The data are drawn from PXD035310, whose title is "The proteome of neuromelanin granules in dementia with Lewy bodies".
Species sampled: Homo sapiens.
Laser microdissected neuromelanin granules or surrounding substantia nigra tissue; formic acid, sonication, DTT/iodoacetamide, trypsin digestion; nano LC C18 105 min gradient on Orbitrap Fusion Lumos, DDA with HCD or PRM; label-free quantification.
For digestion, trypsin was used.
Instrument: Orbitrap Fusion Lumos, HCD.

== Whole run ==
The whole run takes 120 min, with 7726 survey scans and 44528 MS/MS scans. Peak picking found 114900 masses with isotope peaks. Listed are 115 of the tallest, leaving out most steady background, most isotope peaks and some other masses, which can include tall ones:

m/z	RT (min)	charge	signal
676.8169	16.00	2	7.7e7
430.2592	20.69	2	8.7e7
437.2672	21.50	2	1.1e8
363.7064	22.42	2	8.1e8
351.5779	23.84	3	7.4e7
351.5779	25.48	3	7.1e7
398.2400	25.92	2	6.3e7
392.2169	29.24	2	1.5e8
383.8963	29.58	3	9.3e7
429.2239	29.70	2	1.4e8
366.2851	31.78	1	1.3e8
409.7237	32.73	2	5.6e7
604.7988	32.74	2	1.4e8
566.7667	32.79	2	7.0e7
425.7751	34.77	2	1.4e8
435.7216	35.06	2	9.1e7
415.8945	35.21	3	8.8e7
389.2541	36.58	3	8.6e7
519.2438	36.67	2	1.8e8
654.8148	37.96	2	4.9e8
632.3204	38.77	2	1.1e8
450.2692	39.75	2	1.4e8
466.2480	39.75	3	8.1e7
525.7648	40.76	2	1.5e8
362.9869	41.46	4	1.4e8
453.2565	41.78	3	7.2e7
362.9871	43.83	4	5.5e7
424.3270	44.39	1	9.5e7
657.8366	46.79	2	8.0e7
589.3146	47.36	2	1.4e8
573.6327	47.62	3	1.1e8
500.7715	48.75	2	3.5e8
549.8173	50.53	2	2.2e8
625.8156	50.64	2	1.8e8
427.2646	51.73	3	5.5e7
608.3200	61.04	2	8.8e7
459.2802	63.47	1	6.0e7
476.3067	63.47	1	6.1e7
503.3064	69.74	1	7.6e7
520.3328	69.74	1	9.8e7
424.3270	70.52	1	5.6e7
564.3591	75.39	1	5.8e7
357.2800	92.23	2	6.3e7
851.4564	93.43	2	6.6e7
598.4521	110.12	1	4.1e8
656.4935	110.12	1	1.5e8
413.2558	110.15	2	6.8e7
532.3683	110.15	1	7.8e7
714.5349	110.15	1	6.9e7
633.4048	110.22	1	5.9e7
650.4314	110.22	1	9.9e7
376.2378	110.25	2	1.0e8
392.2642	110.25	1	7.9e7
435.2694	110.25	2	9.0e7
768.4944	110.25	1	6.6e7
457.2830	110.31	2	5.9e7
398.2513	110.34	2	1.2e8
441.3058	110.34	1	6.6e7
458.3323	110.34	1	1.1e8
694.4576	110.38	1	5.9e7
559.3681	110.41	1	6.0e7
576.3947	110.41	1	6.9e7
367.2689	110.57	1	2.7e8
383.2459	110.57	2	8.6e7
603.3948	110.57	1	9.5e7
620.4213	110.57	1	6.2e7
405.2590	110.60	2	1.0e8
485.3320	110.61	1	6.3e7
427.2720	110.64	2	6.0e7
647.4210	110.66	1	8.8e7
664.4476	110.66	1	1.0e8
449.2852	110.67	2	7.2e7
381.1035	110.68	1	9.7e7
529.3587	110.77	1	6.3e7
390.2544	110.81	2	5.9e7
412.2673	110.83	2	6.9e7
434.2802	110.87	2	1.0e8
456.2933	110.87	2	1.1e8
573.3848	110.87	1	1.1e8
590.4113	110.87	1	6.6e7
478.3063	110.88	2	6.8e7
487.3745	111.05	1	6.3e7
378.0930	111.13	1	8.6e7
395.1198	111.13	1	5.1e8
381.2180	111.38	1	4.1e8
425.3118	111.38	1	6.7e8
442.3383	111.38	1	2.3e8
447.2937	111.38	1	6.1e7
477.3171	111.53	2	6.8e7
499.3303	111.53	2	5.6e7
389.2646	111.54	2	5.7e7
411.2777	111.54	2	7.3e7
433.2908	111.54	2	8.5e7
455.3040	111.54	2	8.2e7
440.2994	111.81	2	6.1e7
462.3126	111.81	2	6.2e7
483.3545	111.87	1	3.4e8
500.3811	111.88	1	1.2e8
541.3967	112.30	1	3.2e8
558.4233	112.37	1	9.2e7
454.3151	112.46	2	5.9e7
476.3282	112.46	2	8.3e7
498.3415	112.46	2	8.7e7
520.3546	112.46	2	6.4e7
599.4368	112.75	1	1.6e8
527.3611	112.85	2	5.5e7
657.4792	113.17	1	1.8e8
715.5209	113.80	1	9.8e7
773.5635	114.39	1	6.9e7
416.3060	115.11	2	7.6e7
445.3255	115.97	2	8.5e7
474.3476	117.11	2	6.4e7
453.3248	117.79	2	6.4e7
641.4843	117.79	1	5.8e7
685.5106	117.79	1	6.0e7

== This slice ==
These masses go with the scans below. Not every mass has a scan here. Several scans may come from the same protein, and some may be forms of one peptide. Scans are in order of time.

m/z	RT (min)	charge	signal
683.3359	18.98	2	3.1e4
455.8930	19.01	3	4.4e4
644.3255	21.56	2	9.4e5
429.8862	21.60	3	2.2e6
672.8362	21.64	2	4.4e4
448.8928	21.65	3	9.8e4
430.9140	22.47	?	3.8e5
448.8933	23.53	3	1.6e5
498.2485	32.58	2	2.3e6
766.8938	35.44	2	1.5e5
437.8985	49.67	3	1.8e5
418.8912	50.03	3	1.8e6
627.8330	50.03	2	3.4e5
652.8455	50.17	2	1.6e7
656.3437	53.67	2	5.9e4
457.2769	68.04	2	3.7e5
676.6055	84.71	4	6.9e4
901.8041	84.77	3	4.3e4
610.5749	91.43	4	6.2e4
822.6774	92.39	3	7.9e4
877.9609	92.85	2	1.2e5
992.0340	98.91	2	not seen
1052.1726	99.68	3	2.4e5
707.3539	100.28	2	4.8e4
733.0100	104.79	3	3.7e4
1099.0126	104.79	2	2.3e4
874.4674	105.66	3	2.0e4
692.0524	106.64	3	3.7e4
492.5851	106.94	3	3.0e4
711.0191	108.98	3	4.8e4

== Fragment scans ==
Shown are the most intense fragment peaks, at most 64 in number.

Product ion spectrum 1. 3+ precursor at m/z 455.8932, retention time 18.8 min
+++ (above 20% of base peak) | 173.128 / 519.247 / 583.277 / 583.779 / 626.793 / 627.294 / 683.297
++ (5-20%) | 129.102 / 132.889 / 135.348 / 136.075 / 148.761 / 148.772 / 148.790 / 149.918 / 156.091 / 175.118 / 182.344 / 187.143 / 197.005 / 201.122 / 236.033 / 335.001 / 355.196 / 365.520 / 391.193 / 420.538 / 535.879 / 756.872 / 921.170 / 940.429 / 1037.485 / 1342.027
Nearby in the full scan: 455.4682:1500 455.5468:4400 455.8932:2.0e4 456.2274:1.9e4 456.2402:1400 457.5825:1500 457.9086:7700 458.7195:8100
Putative IDs:
  ISGAPEKYESER: 0.99
Labelled peaks:
- y8 2+, 519.247
- y11 2+ M+1, 627.294
- y11 2+, 626.793
- y5, 683.297
- a2, 173.128
- y10 2+ M+1, 583.779
- y10 2+, 583.277
- y3, 391.193
- int PEK, 355.196
- b2, 201.122
- y1, 175.118
- y7, 940.429
- y8, 1037.485
- Imm-Y, 136.075

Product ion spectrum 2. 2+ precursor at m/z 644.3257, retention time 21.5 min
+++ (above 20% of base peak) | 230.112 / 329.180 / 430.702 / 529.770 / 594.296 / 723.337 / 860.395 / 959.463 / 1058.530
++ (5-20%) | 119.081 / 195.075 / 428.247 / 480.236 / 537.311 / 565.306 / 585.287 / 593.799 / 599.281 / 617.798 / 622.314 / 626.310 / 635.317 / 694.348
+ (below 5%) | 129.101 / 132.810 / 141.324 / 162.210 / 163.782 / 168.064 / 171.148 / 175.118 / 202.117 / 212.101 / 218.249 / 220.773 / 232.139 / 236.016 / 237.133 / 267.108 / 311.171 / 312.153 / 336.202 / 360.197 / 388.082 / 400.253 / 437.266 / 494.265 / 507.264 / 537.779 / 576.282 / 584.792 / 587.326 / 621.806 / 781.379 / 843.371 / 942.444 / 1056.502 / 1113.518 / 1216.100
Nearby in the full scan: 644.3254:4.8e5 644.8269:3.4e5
Putative IDs:
  TQVVHESFQGR: 0.99
Labelled peaks:
- y7, 860.395
- b2, 230.112
- y8, 959.463
- b3, 329.180
- y9, 1058.530
- y6, 723.337
- y5, 594.296
- y7 2+, 430.702
- y9 2+, 529.770
- y8 2+, 480.236
- parent-H2O 2+, 635.317
- b4, 428.247
- b5, 565.306
- b6, 694.348
- y10-NH3 2+, 585.287
- y10 2+, 593.799
- a5, 537.311
- a4, 400.253
- y4, 507.264
- y10-H2O 2+, 584.792
- y2, 232.139
- y3, 360.197
- int VH, 237.133
- a2, 202.117
- b3-H2O, 311.171
- y1, 175.118
- y7-NH3, 843.371
- b7, 781.379
- int HE, 267.108
- b9, 1056.502
- b10, 1113.518
- y8-NH3, 942.444
- b2-H2O, 212.101
- b3-NH3, 312.153
- int VVH, 336.202
- y5-H2O, 576.282

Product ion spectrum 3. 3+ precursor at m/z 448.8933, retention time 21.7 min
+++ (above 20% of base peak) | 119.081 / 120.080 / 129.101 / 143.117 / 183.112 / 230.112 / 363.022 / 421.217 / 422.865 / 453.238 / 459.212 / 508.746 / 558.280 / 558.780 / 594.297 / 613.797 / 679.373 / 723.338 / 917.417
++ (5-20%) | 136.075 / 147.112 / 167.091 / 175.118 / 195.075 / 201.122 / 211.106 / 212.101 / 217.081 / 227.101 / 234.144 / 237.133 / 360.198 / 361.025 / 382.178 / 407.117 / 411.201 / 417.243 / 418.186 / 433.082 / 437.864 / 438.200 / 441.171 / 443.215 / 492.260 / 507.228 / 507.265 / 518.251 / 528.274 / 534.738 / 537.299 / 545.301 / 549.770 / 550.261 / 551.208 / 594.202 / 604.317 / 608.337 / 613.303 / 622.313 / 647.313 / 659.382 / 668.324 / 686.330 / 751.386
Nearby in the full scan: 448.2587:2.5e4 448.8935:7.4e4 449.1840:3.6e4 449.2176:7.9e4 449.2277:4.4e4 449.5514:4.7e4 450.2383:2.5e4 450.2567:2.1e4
Compared with scan 2, this peptide measures about 57.02 Da heavier. Shared peaks include that scan's b2, y1, y3, y4, y5 and y6. Moved by the same mass, divided by the ion's charge: scan 2's y7 to 917.417, y7 2+ to 459.212, y8 2+ to 508.746, y9 2+ to 558.280, y10 2+ to 622.313.
Putative IDs:
  TQVVH[Carbamidomethyl]ESFQGR: 0.90
Labelled peaks:
- y9 2+ M+1, 558.780
- y9 2+, 558.280
- y7 2+, 459.212
- y10-NH3 2+, 613.797
- y8 2+, 508.746
- y6, 723.338
- Imm-F, 120.080
- b2, 230.112
- y5, 594.297
- y7, 917.417
- y10 2+, 622.313
- y1, 175.118
- b2-H2O, 212.101
- y4, 507.265
- b5-H2O, 604.317
- int ES, 217.081
- y10-H2O 2+, 613.303
- y9-NH3 2+, 549.770
- y3, 360.198
- parent-NH3 3+, 443.215

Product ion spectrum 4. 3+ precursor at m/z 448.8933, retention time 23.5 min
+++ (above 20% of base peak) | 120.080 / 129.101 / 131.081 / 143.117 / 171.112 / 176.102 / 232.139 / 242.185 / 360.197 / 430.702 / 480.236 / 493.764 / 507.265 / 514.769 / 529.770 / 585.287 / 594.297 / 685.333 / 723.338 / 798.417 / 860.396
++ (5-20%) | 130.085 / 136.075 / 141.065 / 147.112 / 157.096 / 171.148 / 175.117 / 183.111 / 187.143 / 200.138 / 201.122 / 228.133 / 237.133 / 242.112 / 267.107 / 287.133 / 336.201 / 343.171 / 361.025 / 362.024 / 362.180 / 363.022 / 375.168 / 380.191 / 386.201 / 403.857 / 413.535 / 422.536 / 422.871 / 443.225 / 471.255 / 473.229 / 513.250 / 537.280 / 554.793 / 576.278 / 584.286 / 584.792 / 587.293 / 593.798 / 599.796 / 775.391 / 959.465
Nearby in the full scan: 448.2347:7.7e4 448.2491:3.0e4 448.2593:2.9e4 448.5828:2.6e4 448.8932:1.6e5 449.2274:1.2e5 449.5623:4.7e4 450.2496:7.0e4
The same precursor as scan 3, but 2 min later. A modification may sit on another residue here, which would move the fragments between the two sites. Recurring here: scan 3's y1, y3, y4, y5 and y6.
Putative IDs:
  [Carbamidomethyl]-TQVVHESFQGR: 0.85
Labelled peaks:
- y7 2+, 430.702
- y6, 723.338
- y10-NH3 2+, 585.287
- y5, 594.297
- y9 2+, 529.770
- a1, 131.081
- y8 2+, 480.236
- y7, 860.396
- y4, 507.265
- y3, 360.197
- y2, 232.139
- Imm-F, 120.080
- int QV, 228.133
- y10-H2O 2+, 584.792
- y1, 175.117
- b2, 287.133
- y8, 959.465
- y10 2+, 593.798
- int HE, 267.107
- int VVH, 336.201
- b3, 386.201
- int VH, 237.133
- int QV-CO, 200.138
- y3-NH3, 343.171

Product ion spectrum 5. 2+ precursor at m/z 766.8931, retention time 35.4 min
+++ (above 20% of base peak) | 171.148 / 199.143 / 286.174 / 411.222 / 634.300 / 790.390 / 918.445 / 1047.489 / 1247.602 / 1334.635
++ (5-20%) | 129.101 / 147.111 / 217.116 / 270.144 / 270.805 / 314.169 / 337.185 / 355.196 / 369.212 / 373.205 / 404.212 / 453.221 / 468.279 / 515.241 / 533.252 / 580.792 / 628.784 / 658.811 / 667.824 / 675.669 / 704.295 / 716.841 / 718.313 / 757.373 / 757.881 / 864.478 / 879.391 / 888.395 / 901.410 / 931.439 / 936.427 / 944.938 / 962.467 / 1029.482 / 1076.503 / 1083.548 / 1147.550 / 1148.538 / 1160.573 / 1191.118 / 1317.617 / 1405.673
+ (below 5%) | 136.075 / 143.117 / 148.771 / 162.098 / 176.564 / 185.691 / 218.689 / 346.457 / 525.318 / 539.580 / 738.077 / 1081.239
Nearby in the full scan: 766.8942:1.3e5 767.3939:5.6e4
Putative IDs:
  VVSSIEQK[Formyl]TEGAEK: 0.90
Labelled peaks:
- y9, 1047.489
- y12, 1334.635
- a2, 171.148
- b2, 199.143
- y8, 918.445
- y11, 1247.602
- y7, 790.390
- y6, 634.300
- b3, 286.174
- y4, 404.212
- y10, 1160.573
- b4-H2O, 355.196
- y12 2+, 667.824
- b5-H2O, 468.279
- parent-H2O 2+, 757.881
- y9-H2O, 1029.482
- y10 2+, 580.792
- y12-NH3, 1317.617
- y5, 533.252
- y12-H2O 2+, 658.811
- y1-H2O, 129.101
- y5-H2O, 515.241
- b4, 373.205
- y1, 147.111

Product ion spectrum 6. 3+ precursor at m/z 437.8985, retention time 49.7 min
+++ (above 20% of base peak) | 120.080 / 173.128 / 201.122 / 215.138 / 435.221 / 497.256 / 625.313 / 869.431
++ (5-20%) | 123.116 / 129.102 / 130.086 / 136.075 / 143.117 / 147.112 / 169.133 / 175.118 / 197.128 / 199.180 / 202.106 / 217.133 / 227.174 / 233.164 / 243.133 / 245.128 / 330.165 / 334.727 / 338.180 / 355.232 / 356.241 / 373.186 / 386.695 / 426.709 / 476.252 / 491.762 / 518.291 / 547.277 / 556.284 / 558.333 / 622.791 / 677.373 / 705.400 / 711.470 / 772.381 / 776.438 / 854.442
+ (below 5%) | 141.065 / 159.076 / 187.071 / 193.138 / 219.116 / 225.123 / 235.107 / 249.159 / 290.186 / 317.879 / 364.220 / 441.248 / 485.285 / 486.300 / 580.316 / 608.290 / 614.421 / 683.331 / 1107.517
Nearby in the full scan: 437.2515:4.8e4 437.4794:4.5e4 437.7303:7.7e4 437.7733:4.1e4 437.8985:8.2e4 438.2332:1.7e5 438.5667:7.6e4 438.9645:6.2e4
Putative IDs:
  SLELPFQGAH[Carbamidomethyl]R: 0.70
Labelled peaks:
- a2, 173.128
- y7 2+, 435.221
- y7, 869.431
- b2, 201.122
- y5, 625.313
- int LE-CO, 215.138
- y4, 497.256
- Imm-F, 120.080
- y6, 772.381
- int PF-CO, 217.133
- y8 2+, 491.762
- b3, 330.165
- y1, 175.118
- int PF, 245.128
- int LE, 243.133
- y9-H2O 2+, 547.277
- y6 2+, 386.695
- int PFQ, 373.186
- y7-NH3 2+, 426.709
- y9 2+, 556.284
- b8-H2O, 854.442
- y5-NH3, 608.290
- int LE-H2O, 225.123

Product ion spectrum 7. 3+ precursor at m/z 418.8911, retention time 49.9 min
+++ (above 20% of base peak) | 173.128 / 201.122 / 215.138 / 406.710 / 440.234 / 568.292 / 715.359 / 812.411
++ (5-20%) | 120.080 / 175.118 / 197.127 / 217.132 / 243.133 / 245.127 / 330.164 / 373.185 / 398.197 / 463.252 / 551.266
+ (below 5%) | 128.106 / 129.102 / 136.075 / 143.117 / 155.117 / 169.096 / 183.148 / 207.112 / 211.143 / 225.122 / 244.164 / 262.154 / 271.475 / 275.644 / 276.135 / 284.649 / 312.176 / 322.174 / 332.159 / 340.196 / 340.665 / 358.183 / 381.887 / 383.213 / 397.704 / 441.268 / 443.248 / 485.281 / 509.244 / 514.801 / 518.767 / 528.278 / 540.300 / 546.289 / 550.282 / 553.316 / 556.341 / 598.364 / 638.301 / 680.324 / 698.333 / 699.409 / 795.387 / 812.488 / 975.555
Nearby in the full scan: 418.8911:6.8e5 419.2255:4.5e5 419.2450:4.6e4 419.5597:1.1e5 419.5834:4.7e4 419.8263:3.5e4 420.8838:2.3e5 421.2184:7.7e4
Putative IDs:
  SLELPFQGAHR: 0.99
Labelled peaks:
- a2, 173.128
- y7 2+, 406.710
- y7, 812.411
- y5, 568.292
- y4, 440.234
- int LE-CO, 215.138
- y6, 715.359
- b2, 201.122
- int PF-CO, 217.132
- int PF, 245.127
- y1, 175.118
- Imm-F, 120.080
- b3, 330.164
- int LE, 243.133
- y8 2+, 463.252
- y7-NH3 2+, 398.197
- y5-NH3, 551.266
- int PFQ, 373.185
- y6 2+, 358.183
- y9-H2O 2+, 518.767
- y2, 312.176
- y3, 383.213
- y5-NH3 2+, 276.135
- b5, 540.300
- b4, 443.248
- y7-NH3, 795.387
- int LE-H2O, 225.122
- y6-NH3, 698.333
- int PFQGAH, 638.301
- int LP-CO, 183.148
- int LP, 211.143
- y5 2+, 284.649

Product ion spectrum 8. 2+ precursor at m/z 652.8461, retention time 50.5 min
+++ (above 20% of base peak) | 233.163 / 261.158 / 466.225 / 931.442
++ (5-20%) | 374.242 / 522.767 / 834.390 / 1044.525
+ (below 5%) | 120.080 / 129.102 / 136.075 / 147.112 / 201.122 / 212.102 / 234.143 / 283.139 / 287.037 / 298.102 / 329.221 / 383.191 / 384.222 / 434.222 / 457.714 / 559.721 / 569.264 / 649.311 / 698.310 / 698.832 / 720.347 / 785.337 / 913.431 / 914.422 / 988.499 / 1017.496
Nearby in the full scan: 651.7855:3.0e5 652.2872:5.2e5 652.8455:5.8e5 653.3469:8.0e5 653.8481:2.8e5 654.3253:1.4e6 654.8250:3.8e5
Putative IDs:
  FLIPNASQAESK: 0.99
Labelled peaks:
- y9, 931.442
- b2, 261.158
- y9 2+, 466.225
- a2, 233.163
- y10, 1044.525
- y10 2+, 522.767
- y8, 834.390
- b3, 374.242
- y7, 720.347
- Imm-F, 120.080
- y6, 649.311
- y2, 234.143
- y9-H2O, 913.431
- int PN, 212.102
- y9-NH3, 914.422
- y9-NH3 2+, 457.714
- y1-H2O, 129.102
- int PNA, 283.139
- y4, 434.222
- int PNASQA, 569.264
- y1, 147.112

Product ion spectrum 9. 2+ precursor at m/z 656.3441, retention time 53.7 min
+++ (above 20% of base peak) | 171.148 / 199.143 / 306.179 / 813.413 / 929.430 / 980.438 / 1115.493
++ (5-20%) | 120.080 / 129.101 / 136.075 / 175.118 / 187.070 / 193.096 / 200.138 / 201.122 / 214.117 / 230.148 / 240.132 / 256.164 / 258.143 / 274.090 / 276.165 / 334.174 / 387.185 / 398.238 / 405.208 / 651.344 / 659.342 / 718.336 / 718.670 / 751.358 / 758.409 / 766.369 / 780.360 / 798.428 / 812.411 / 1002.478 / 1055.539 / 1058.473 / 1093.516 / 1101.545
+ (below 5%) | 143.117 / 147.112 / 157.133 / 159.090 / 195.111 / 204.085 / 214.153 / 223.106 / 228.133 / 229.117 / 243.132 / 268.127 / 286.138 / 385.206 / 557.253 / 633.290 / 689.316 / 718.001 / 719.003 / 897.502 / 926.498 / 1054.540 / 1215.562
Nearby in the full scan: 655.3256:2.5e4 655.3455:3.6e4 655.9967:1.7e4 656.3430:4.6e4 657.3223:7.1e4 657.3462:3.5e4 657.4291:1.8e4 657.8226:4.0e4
Putative IDs:
  [Carbamidomethyl]-SLELPFQGAHR: 0.35
Labelled peaks:
- b3, 387.185
- y7, 812.411
- a2, 230.148
- b2, 258.143
- y1, 175.118
- Imm-F, 120.080
- b2-H2O, 240.132
- y9, 1054.540

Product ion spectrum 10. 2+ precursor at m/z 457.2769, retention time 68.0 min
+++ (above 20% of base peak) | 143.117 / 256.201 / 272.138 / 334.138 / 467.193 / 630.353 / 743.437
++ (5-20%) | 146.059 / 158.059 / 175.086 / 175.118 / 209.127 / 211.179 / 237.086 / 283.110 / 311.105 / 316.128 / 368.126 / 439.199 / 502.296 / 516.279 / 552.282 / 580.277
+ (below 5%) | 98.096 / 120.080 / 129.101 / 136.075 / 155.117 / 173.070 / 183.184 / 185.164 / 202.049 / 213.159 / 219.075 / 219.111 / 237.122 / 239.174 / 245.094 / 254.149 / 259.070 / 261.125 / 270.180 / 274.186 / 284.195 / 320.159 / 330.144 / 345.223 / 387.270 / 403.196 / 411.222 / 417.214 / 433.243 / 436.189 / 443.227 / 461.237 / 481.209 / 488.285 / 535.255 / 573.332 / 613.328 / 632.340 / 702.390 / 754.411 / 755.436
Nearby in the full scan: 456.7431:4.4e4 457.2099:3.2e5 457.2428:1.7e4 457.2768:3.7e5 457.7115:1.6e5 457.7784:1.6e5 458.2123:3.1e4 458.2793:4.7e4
Putative IDs:
  [Carbamidomethyl]-LLGDLGLR: 0.85
Labelled peaks:
- y6, 630.353
- a1, 143.117
- a2, 256.201
- y7, 743.437
- y1, 175.118
- b2, 284.195
- y6-NH3, 613.328
- y3, 345.223
- y5, 573.332

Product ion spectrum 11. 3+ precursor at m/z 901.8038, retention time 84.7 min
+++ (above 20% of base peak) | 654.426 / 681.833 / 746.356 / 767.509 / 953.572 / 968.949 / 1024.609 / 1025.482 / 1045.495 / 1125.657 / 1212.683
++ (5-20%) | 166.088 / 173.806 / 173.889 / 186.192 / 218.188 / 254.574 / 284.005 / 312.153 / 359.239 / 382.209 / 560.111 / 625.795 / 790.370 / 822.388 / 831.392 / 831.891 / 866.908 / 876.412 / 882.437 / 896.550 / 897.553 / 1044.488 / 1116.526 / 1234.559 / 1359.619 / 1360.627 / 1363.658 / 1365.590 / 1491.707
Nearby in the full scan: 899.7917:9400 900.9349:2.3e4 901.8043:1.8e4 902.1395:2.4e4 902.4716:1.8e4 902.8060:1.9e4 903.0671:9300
Putative IDs:
  KTFSHELSDFGLESTAGEIPVVAIR: 0.90
Labelled peaks:
- y9, 953.572
- y6, 654.426
- y10, 1024.609
- b13 2+, 746.356
- y12, 1212.683
- b12 2+, 681.833
- y7, 767.509
- b18 2+, 968.949
- y11, 1125.657
- b9, 1045.495
- b19 2+, 1025.482
- b13, 1491.707
- y8 M+1, 897.553
- b15-H2O 2+ M+1, 831.891
- b16-H2O 2+, 866.908
- y8, 896.550
- b15-H2O 2+, 831.392
- y3, 359.239

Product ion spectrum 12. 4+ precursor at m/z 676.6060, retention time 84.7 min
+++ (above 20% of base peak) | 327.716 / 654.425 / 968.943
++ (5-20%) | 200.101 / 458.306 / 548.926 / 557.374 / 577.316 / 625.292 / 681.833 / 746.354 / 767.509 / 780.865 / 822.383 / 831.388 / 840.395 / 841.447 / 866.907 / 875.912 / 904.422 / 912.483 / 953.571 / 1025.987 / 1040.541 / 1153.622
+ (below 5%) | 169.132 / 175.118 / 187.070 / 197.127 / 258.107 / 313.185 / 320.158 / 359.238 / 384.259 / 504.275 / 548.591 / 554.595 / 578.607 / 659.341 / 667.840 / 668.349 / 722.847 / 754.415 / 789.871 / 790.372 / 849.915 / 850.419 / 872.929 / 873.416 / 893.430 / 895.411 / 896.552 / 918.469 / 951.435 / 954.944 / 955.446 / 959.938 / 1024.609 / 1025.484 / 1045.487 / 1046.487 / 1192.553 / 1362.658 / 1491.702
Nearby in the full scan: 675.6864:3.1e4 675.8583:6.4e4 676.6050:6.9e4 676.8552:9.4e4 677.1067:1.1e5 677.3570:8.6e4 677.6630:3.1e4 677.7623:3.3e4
Same neutral mass as scan 11, at another charge and at about the same time. The peaks in common include that scan's b18 2+, b19 2+, y3, y6, y7, y8, y9 and y10.
Putative IDs:
  KTFSHELSDFGLESTAGEIPVVAIR: 0.99
Labelled peaks:
- y6, 654.425
- b18 2+, 968.943
- y6 2+, 327.716
- y9, 953.571
- b12 2+, 681.833
- b17 2+, 904.422
- b13 2+, 746.354
- b15-H2O 2+, 831.388
- y4, 458.306
- b16-H2O 2+, 866.907
- y7, 767.509
- b11 2+, 625.292
- b16 2+, 875.912
- b15 2+, 840.395
- b14-H2O 2+, 780.865
- y5, 557.374
- y10, 1024.609
- b18-H2O 2+, 959.938
- int PV, 197.127
- int GE, 187.070
- b14 2+ M+1, 790.372
- int AGE, 258.107
- y1, 175.118
- int PV-CO, 169.132
- b13, 1491.702
- y8, 896.552
- b17-H2O 2+, 895.411
- y3, 359.238
- b9 M+1, 1046.487
- b10, 1192.553
- y7 2+, 384.259
- b12, 1362.658
- b9, 1045.487
- b19 2+, 1025.484
- b14 2+, 789.871

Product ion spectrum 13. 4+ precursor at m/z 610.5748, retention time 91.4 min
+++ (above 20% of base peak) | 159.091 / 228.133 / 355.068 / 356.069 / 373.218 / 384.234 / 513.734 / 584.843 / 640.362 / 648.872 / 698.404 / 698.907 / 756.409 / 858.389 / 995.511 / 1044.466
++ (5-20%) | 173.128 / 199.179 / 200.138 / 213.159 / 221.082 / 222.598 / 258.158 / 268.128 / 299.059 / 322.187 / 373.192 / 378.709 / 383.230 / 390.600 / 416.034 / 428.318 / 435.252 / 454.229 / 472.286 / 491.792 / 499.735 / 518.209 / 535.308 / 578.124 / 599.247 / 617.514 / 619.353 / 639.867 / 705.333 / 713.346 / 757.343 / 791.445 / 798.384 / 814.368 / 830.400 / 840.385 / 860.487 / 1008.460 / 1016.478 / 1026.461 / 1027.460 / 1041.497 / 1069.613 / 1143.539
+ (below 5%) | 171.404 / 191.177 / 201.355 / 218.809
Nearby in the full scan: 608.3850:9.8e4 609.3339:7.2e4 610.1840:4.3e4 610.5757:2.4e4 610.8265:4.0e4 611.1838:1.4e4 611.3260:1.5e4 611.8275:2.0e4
Putative IDs:
  [Carbamidomethyl]-LREDEGTWVQVSLLHFVPTR: 0.40
  LRED[Carbamidomethyl]EGTWVQVSLLHFVPTR: 0.10
  LRE[Carbamidomethyl]DEGTWVQVSLLHFVPTR: 0.10
  LREDE[Carbamidomethyl]GTWVQVSLLHFVPTR: 0.10
Labelled peaks (first sequence):
- b7, 858.389
- y11 2+, 648.872
- Imm-W, 159.091
- b8, 1044.466
- y10 2+, 584.843
- y11-NH3 2+, 640.362
- y12 2+ M+1, 698.907
- y12 2+, 698.404
- b8-H2O 2+, 513.734
- y3, 373.218
- y4-NH3 2+, 228.133
- y6, 756.409
- b6, 757.343
- y6 2+, 378.709
- y9 2+, 535.308
- b7-H2O, 840.385
- y5, 619.353
- y11-H2O 2+, 639.867
- y13 2+, 791.445
- y9, 1069.613
- b8-H2O M+1, 1027.460
- b9, 1143.539
- y4, 472.286
- a8, 1016.478
- b8-H2O, 1026.461
- a7, 830.400
- y8 2+, 491.792
- y7 2+, 435.252
- y2-H2O, 258.158

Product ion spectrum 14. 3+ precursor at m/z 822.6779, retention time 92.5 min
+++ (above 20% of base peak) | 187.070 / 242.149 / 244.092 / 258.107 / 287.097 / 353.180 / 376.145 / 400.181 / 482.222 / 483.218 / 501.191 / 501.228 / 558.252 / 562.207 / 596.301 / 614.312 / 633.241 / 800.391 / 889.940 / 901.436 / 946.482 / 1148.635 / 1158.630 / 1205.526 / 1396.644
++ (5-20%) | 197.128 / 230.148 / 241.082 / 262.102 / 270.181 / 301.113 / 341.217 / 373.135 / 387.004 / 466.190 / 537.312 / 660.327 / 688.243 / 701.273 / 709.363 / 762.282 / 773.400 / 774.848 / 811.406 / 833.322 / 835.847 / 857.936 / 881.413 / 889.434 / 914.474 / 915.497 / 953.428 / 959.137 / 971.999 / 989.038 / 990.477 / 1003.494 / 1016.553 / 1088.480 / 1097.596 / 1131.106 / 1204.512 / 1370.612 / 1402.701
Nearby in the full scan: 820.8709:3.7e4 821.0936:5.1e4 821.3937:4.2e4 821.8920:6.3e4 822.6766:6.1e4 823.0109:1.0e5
Putative IDs:
  [Carbamidomethyl]-DNLTLWTSDTQGDEAEAGEGGEN: 0.75
Labelled peaks:
- b5-H2O, 596.301
- b4-H2O, 483.218
- b2, 287.097
- y2-H2O, 244.092
- b3, 400.181
- b4, 501.228
- b6, 800.391
- y4, 376.145
- int GE, 187.070
- y6, 562.207
- y7, 633.241
- int EAG, 258.107
- b5, 614.312
- b7, 901.436
- y8, 762.282
- y2, 262.102
- y3-H2O, 301.113
- int GDEA, 373.135
- y9, 833.322

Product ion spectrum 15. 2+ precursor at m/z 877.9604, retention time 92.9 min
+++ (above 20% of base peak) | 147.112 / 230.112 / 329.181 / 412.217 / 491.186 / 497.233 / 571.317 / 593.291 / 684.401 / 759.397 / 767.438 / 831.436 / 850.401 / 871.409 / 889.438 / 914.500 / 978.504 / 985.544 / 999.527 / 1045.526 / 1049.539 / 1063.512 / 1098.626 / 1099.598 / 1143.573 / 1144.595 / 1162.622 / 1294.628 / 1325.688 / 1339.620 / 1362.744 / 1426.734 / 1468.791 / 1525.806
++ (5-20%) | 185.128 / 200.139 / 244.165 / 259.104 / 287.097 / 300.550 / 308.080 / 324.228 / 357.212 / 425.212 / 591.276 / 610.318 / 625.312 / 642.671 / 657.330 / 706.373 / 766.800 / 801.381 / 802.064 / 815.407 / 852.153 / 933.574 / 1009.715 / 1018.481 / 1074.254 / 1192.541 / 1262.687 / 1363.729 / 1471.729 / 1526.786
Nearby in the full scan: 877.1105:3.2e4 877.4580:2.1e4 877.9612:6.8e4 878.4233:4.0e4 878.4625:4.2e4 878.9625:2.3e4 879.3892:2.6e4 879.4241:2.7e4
Putative IDs:
  TQVTYLAFPGEM[Oxidation]LLR: 0.99
Labelled peaks:
- y7, 831.436
- y8, 978.504
- y9, 1049.539
- b2, 230.112
- y10, 1162.622
- y12, 1426.734
- y11, 1325.688
- y13, 1525.806
- y9-CH4SO, 985.544
- y10-CH4SO, 1098.626
- y12-CH4SO, 1362.744
- b3, 329.181
- y8-CH4SO, 914.500
- b5, 593.291
- y7-CH4SO, 767.438
- b4-H2O, 412.217
- b7-H2O, 759.397
- b6, 706.373
- int PGEM[Oxidation]LL, 657.330
Probably co-isolated: LPSTGEGTQFYLFENVDNAQQFK, charge 3, m/z 878.42; its peaks: y1 147.112, y7 850.401, b9 871.409, b10 1018.481, y9 1063.512, b12 1294.628, y11 1339.620

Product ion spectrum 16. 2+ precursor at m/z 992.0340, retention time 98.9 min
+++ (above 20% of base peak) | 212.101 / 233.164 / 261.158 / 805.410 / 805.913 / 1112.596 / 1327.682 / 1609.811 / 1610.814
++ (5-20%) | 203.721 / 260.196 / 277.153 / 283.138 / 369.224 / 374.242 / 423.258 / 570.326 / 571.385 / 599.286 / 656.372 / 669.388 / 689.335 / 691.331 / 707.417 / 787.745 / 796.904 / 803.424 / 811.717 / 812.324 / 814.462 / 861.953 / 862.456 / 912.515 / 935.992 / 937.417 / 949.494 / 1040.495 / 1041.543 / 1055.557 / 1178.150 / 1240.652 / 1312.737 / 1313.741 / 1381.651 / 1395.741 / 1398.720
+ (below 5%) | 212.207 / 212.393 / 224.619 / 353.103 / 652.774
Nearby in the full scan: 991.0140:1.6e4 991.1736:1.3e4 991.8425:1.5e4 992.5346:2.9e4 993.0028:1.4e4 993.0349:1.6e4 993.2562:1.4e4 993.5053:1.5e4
Compared with scan 8, this peptide measures about 678.38 Da heavier. Recurring here: scan 8's b2 and b3. Moved by the same mass: scan 8's y2 to 912.515 (y7 here), y4 to 1112.596 (y9 here), y6 to 1327.682 (y11 here), y7 to 1398.720 (y12 here), y9 to 1609.811 (y14 here).
Putative IDs:
  FLIPNASQAESK[Formyl]VFYLK: 0.85
Labelled peaks:
- y14 2+ M+1, 805.913
- y14 2+, 805.410
- y14 M+1, 1610.814
- b2, 261.158
- y14, 1609.811
- y9, 1112.596
- y11, 1327.682
- a2, 233.164
- int PN, 212.101
- y15 2+ M+1, 862.456
- y12, 1398.720
- y14-NH3 2+, 796.904
- y4, 570.326
- int PNA, 283.138
- y3, 423.258
- y10, 1240.652
- y15 2+, 861.953
- y7, 912.515
- y2, 260.196
- b3, 374.242
- int YL, 277.153
- y5, 669.388
- b6, 656.372

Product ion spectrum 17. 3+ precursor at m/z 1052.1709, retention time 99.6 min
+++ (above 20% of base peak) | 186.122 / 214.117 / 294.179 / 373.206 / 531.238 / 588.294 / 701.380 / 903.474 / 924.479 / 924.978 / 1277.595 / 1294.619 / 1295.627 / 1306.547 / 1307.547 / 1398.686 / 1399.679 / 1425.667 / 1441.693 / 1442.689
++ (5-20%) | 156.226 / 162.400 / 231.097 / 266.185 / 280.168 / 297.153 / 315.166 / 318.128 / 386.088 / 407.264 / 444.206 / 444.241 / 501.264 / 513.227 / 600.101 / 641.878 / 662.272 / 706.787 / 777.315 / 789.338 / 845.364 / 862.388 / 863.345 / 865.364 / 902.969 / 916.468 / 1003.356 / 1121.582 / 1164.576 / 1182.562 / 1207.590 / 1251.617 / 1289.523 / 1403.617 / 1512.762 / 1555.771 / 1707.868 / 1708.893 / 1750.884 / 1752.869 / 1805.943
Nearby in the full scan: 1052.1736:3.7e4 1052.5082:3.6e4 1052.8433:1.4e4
Putative IDs:
  NVTESPSFSAGDN[Deamidated]PPVLFSSDFRISGAPEK with an M+1 precursor: 0.85
  NVTESPSFSAGDNPPVLFSSDFRISGAPEK with an M+2 precursor: 0.05
Labelled peaks (first sequence):
- y3, 373.206
- b2, 214.117
- y6, 588.294
- a2, 186.122
- b5, 531.238
- y7, 701.380
- int PPV, 294.179
- b4, 444.206
- y5, 501.264
- int TES, 318.128
- int PPVL, 407.264
- b13-H2O, 1289.523
- y4, 444.241
- b3, 315.166
- b3-H2O, 297.153
- b8-NH3, 845.364
- b5-H2O, 513.227
- b8, 862.388

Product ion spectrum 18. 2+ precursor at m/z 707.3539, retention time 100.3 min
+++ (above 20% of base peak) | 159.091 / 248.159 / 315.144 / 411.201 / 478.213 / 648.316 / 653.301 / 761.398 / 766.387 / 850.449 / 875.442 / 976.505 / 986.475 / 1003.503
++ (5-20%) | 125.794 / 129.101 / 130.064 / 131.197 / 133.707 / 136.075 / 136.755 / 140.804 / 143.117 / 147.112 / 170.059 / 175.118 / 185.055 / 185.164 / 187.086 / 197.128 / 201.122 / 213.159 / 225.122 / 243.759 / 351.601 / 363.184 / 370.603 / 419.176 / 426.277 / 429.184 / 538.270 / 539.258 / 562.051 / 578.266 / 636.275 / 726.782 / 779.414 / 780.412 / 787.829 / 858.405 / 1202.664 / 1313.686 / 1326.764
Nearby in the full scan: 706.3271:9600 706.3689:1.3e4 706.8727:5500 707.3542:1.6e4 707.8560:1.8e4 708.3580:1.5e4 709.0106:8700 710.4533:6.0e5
Putative IDs:
  [Gln->pyro-Glu]-QIWQNLGLDDTK: 0.99
Labelled peaks:
- y6, 648.316
- y8, 875.442
- Imm-W, 159.091
- y9-NH3, 986.475
- y2, 248.159
- int WQ, 315.144
- y7, 761.398
- y9, 1003.503
- b5, 653.301
- b6, 766.387
- y4, 478.213
- b3, 411.201
- int WQN, 429.184
- y1-H2O, 129.101
- b5-NH3, 636.275
- y1, 147.112
- y3, 363.184
- a2, 197.128
- b2, 225.122
- b4, 539.258

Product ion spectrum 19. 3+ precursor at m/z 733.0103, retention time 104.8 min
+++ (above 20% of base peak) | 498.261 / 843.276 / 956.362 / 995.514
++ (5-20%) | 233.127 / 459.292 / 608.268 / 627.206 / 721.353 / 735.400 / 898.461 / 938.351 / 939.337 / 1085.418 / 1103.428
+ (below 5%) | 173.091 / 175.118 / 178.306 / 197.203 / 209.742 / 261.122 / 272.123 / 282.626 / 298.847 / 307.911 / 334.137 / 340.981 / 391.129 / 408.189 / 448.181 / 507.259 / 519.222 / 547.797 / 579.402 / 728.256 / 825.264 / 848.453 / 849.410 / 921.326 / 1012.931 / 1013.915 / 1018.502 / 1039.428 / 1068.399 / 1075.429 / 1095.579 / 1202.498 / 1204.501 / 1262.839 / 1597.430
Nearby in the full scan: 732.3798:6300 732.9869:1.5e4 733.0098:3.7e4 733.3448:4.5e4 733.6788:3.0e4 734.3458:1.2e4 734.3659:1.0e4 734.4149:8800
Putative IDs:
  M[Oxidation]SNYDTDLFVPYFEAIQK: 0.99
Labelled peaks:
- y8, 995.514
- y8 2+, 498.261
- b8, 956.362
- b7, 843.276
- b9, 1103.428
- y6, 735.400
- int PYFEA, 608.268
- y7, 898.461
- b8-NH3, 939.337
- int PY-CO, 233.127
- int PYFEAI, 721.353
- b9-H2O, 1085.418
- b8-H2O, 938.351
- y4, 459.292
- b5, 627.206
- int PY, 261.122
- b10, 1202.498
- b9-CH4SO, 1039.428
- b7-H2O, 825.264
- y9 2+, 547.797
- int PYF, 408.189
- b4-CH4SO, 448.181
- b6, 728.256
- a9, 1075.429
- int FVPY, 507.259

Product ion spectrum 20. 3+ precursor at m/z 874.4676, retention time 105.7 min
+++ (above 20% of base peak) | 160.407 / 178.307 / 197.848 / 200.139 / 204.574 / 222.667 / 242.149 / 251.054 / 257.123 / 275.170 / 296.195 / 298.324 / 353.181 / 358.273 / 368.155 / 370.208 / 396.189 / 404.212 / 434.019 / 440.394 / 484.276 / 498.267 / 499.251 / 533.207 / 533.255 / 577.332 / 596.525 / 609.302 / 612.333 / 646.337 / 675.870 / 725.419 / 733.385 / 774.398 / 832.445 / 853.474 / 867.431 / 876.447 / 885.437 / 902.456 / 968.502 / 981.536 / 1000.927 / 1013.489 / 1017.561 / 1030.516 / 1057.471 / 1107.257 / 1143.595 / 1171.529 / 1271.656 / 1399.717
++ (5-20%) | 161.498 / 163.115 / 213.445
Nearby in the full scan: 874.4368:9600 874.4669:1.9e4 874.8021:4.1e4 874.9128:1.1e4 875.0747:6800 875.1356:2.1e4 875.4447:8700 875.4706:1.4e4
Putative IDs:
  LQLEQIQQLQQQLQQQLEEQK: 0.99
Labelled peaks:
- b2, 242.149
- y9, 1143.595
- y8, 1030.516
- b6, 725.419
- b8, 981.536
- y7, 902.456
- y11, 1399.717
- y8-NH3, 1013.489
- y10, 1271.656
- y4, 533.255
- b7, 853.474
- b5, 612.333
- int QIQ, 370.208
- y6, 774.398
- b4, 484.276
- int QQ, 257.123
- y7-NH3, 885.437
- int QIQQ, 498.267
- y5, 646.337
- y2, 275.170
- y14-NH3 2+, 876.447
- y3, 404.212
- int QLEQ, 499.251

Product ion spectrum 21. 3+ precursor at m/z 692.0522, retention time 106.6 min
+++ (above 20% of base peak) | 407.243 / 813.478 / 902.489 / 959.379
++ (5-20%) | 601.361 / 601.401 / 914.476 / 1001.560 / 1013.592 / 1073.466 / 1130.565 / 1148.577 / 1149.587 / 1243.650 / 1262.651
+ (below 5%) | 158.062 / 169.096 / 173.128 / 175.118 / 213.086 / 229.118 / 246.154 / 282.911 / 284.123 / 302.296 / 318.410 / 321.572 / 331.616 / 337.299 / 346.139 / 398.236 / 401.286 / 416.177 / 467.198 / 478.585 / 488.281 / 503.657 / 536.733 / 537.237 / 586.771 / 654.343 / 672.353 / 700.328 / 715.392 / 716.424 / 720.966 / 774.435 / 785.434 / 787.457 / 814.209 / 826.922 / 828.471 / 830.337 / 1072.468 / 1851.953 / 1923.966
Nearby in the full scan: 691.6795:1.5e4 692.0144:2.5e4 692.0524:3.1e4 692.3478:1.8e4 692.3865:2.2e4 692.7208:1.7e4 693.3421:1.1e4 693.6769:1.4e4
Putative IDs:
  EKLDSVIEFSIPDSLLIR: 0.99
Labelled peaks:
- y7, 813.478
- y7 2+, 407.243
- b10-H2O, 1130.565
- b10 M+1, 1149.587
- y5, 601.401
- b8, 914.476
- y9, 1013.592
- b10, 1148.577
- b11-H2O, 1243.650
- y1, 175.118
- b7, 785.434
- y6, 716.424
- b6, 672.353
- int PD, 213.086
- b6-H2O, 654.343
- y3, 401.286
- y7-H2O 2+, 398.236
- int LD, 229.118

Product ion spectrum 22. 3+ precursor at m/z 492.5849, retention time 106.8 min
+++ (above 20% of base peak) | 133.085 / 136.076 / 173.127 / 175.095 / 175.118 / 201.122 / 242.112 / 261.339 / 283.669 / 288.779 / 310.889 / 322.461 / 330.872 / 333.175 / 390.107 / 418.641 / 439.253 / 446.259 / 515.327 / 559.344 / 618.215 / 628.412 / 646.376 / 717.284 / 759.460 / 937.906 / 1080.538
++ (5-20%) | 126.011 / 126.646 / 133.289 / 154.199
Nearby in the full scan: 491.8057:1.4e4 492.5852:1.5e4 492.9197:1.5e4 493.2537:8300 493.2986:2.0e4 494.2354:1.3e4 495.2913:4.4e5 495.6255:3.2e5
Putative IDs:
  DIC[Carbamidomethyl]NDVLSLLE[Carbamidomethyl]K: 0.40
  DIC[Carbamidomethyl]NDVLSLLEK[Carbamidomethyl]: 0.35
Labelled peaks (first sequence):
- y5, 646.376
- y3, 446.259
- a2, 201.122
- b5, 618.215
- y6, 759.460
- int C[Carbamidomethyl]ND, 390.107
- y2, 333.175
- y4, 559.344
- b6, 717.284

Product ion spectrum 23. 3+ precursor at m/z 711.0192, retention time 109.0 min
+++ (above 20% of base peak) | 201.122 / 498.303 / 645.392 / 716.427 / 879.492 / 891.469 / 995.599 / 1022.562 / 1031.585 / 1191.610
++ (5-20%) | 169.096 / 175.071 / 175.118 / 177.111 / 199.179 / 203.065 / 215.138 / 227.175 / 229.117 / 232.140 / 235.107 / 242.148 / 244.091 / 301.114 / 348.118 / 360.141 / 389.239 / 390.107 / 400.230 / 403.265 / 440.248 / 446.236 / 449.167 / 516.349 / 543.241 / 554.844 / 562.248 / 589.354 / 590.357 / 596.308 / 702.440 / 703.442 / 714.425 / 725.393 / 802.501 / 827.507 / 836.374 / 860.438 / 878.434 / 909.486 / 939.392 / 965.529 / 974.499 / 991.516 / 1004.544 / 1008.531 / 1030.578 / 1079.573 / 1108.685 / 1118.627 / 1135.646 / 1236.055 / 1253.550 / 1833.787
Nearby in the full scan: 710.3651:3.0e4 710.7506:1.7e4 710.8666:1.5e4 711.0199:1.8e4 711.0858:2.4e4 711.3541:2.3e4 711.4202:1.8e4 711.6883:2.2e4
Putative IDs:
  DSYTLTEELAEYAEIR[Deamidated]VK: 0.75
Labelled peaks:
- y6, 716.427
- y7, 879.492
- y5, 645.392
- y8, 1008.531
- b8, 939.392
- y9, 1079.573
- y3, 403.265
- y4, 516.349
- a2, 175.071
- b2, 203.065
- b3-H2O, 348.118
- b4-H2O, 449.167
- b5-H2O, 562.248
- int TEE, 360.141
- y7 2+, 440.248

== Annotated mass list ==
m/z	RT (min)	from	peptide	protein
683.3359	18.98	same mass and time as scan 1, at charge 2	ISGAPEKYESER	MAG
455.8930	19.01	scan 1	ISGAPEKYESER	MAG
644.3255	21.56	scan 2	TQVVHESFQGR	MAG
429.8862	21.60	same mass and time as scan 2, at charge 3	TQVVHESFQGR	MAG
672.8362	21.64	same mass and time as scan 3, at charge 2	TQVVH[Carbamidomethyl]ESFQGR	MAG
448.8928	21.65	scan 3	TQVVH[Carbamidomethyl]ESFQGR	MAG
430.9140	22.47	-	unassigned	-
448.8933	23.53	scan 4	[Carbamidomethyl]-TQVVHESFQGR	MAG
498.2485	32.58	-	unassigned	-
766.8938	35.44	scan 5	VVSSIEQK[Formyl]TEGAEK	YWHAZ
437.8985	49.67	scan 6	SLELPFQGAH[Carbamidomethyl]R (uncertain)	MAG, if the peptide is right
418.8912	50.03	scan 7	SLELPFQGAHR	MAG
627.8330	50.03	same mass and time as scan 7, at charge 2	SLELPFQGAHR	MAG
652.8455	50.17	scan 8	FLIPNASQAESK	YWHAZ
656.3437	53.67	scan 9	[Carbamidomethyl]-SLELPFQGAHR (only a guess)	MAG, if the peptide is right
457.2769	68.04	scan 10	[Carbamidomethyl]-LLGDLGLR	MAG
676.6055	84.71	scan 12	KTFSHELSDFGLESTAGEIPVVAIR	PDIA3
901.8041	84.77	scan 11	KTFSHELSDFGLESTAGEIPVVAIR	PDIA3
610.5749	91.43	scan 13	[Carbamidomethyl]-LREDEGTWVQVSLLHFVPTR (only a guess)	MAG, if the peptide is right
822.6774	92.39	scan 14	[Carbamidomethyl]-DNLTLWTSDTQGDEAEAGEGGEN (uncertain)	YWHAZ, if the peptide is right
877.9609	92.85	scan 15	TQVTYLAFPGEM[Oxidation]LLR	SLC1A4
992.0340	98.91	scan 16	FLIPNASQAESK[Formyl]VFYLK	YWHAZ
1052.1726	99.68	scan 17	NVTESPSFSAGDN[Deamidated]PPVLFSSDFRISGAPEK with an M+1 precursor	MAG
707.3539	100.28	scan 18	[Gln->pyro-Glu]-QIWQNLGLDDTK	AARS1
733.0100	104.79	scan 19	M[Oxidation]SNYDTDLFVPYFEAIQK	AARS1
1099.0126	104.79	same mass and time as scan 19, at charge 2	M[Oxidation]SNYDTDLFVPYFEAIQK	AARS1
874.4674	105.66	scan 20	LQLEQIQQLQQQLQQQLEEQK	BSN
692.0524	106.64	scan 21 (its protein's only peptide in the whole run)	EKLDSVIEFSIPDSLLIR	AK2 (rests on one peptide)
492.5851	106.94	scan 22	DIC[Carbamidomethyl]NDVLSLLE[Carbamidomethyl]K (only a guess)	YWHAZ, if the peptide is right
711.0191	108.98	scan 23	DSYTLTEELAEYAEIR[Deamidated]VK (uncertain)	MAG, if the peptide is right

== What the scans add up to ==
- Scans 1, 2, 3, 4, 7, 10 and 17: 5 peptides of Myelin-associated glycoprotein (MAG, P20916). These scans cover residues 78-88, 91-98, 498-508 and 541-575 of its 626 residues. Scans 6, 9, 13 and 23 may belong here too.
- Scans 5, 8 and 16: 3 peptides of 14-3-3 protein zeta/delta (YWHAZ, P63104). These scans cover residues 61-74 and 104-120 of its 245 residues. Scans 14 and 22 may belong here too.
- Scans 18 and 19: 2 peptides of Alanine--tRNA ligase, cytoplasmic (AARS1, P49588). These scans cover residues 154-165 and 255-272 of its 968 residues.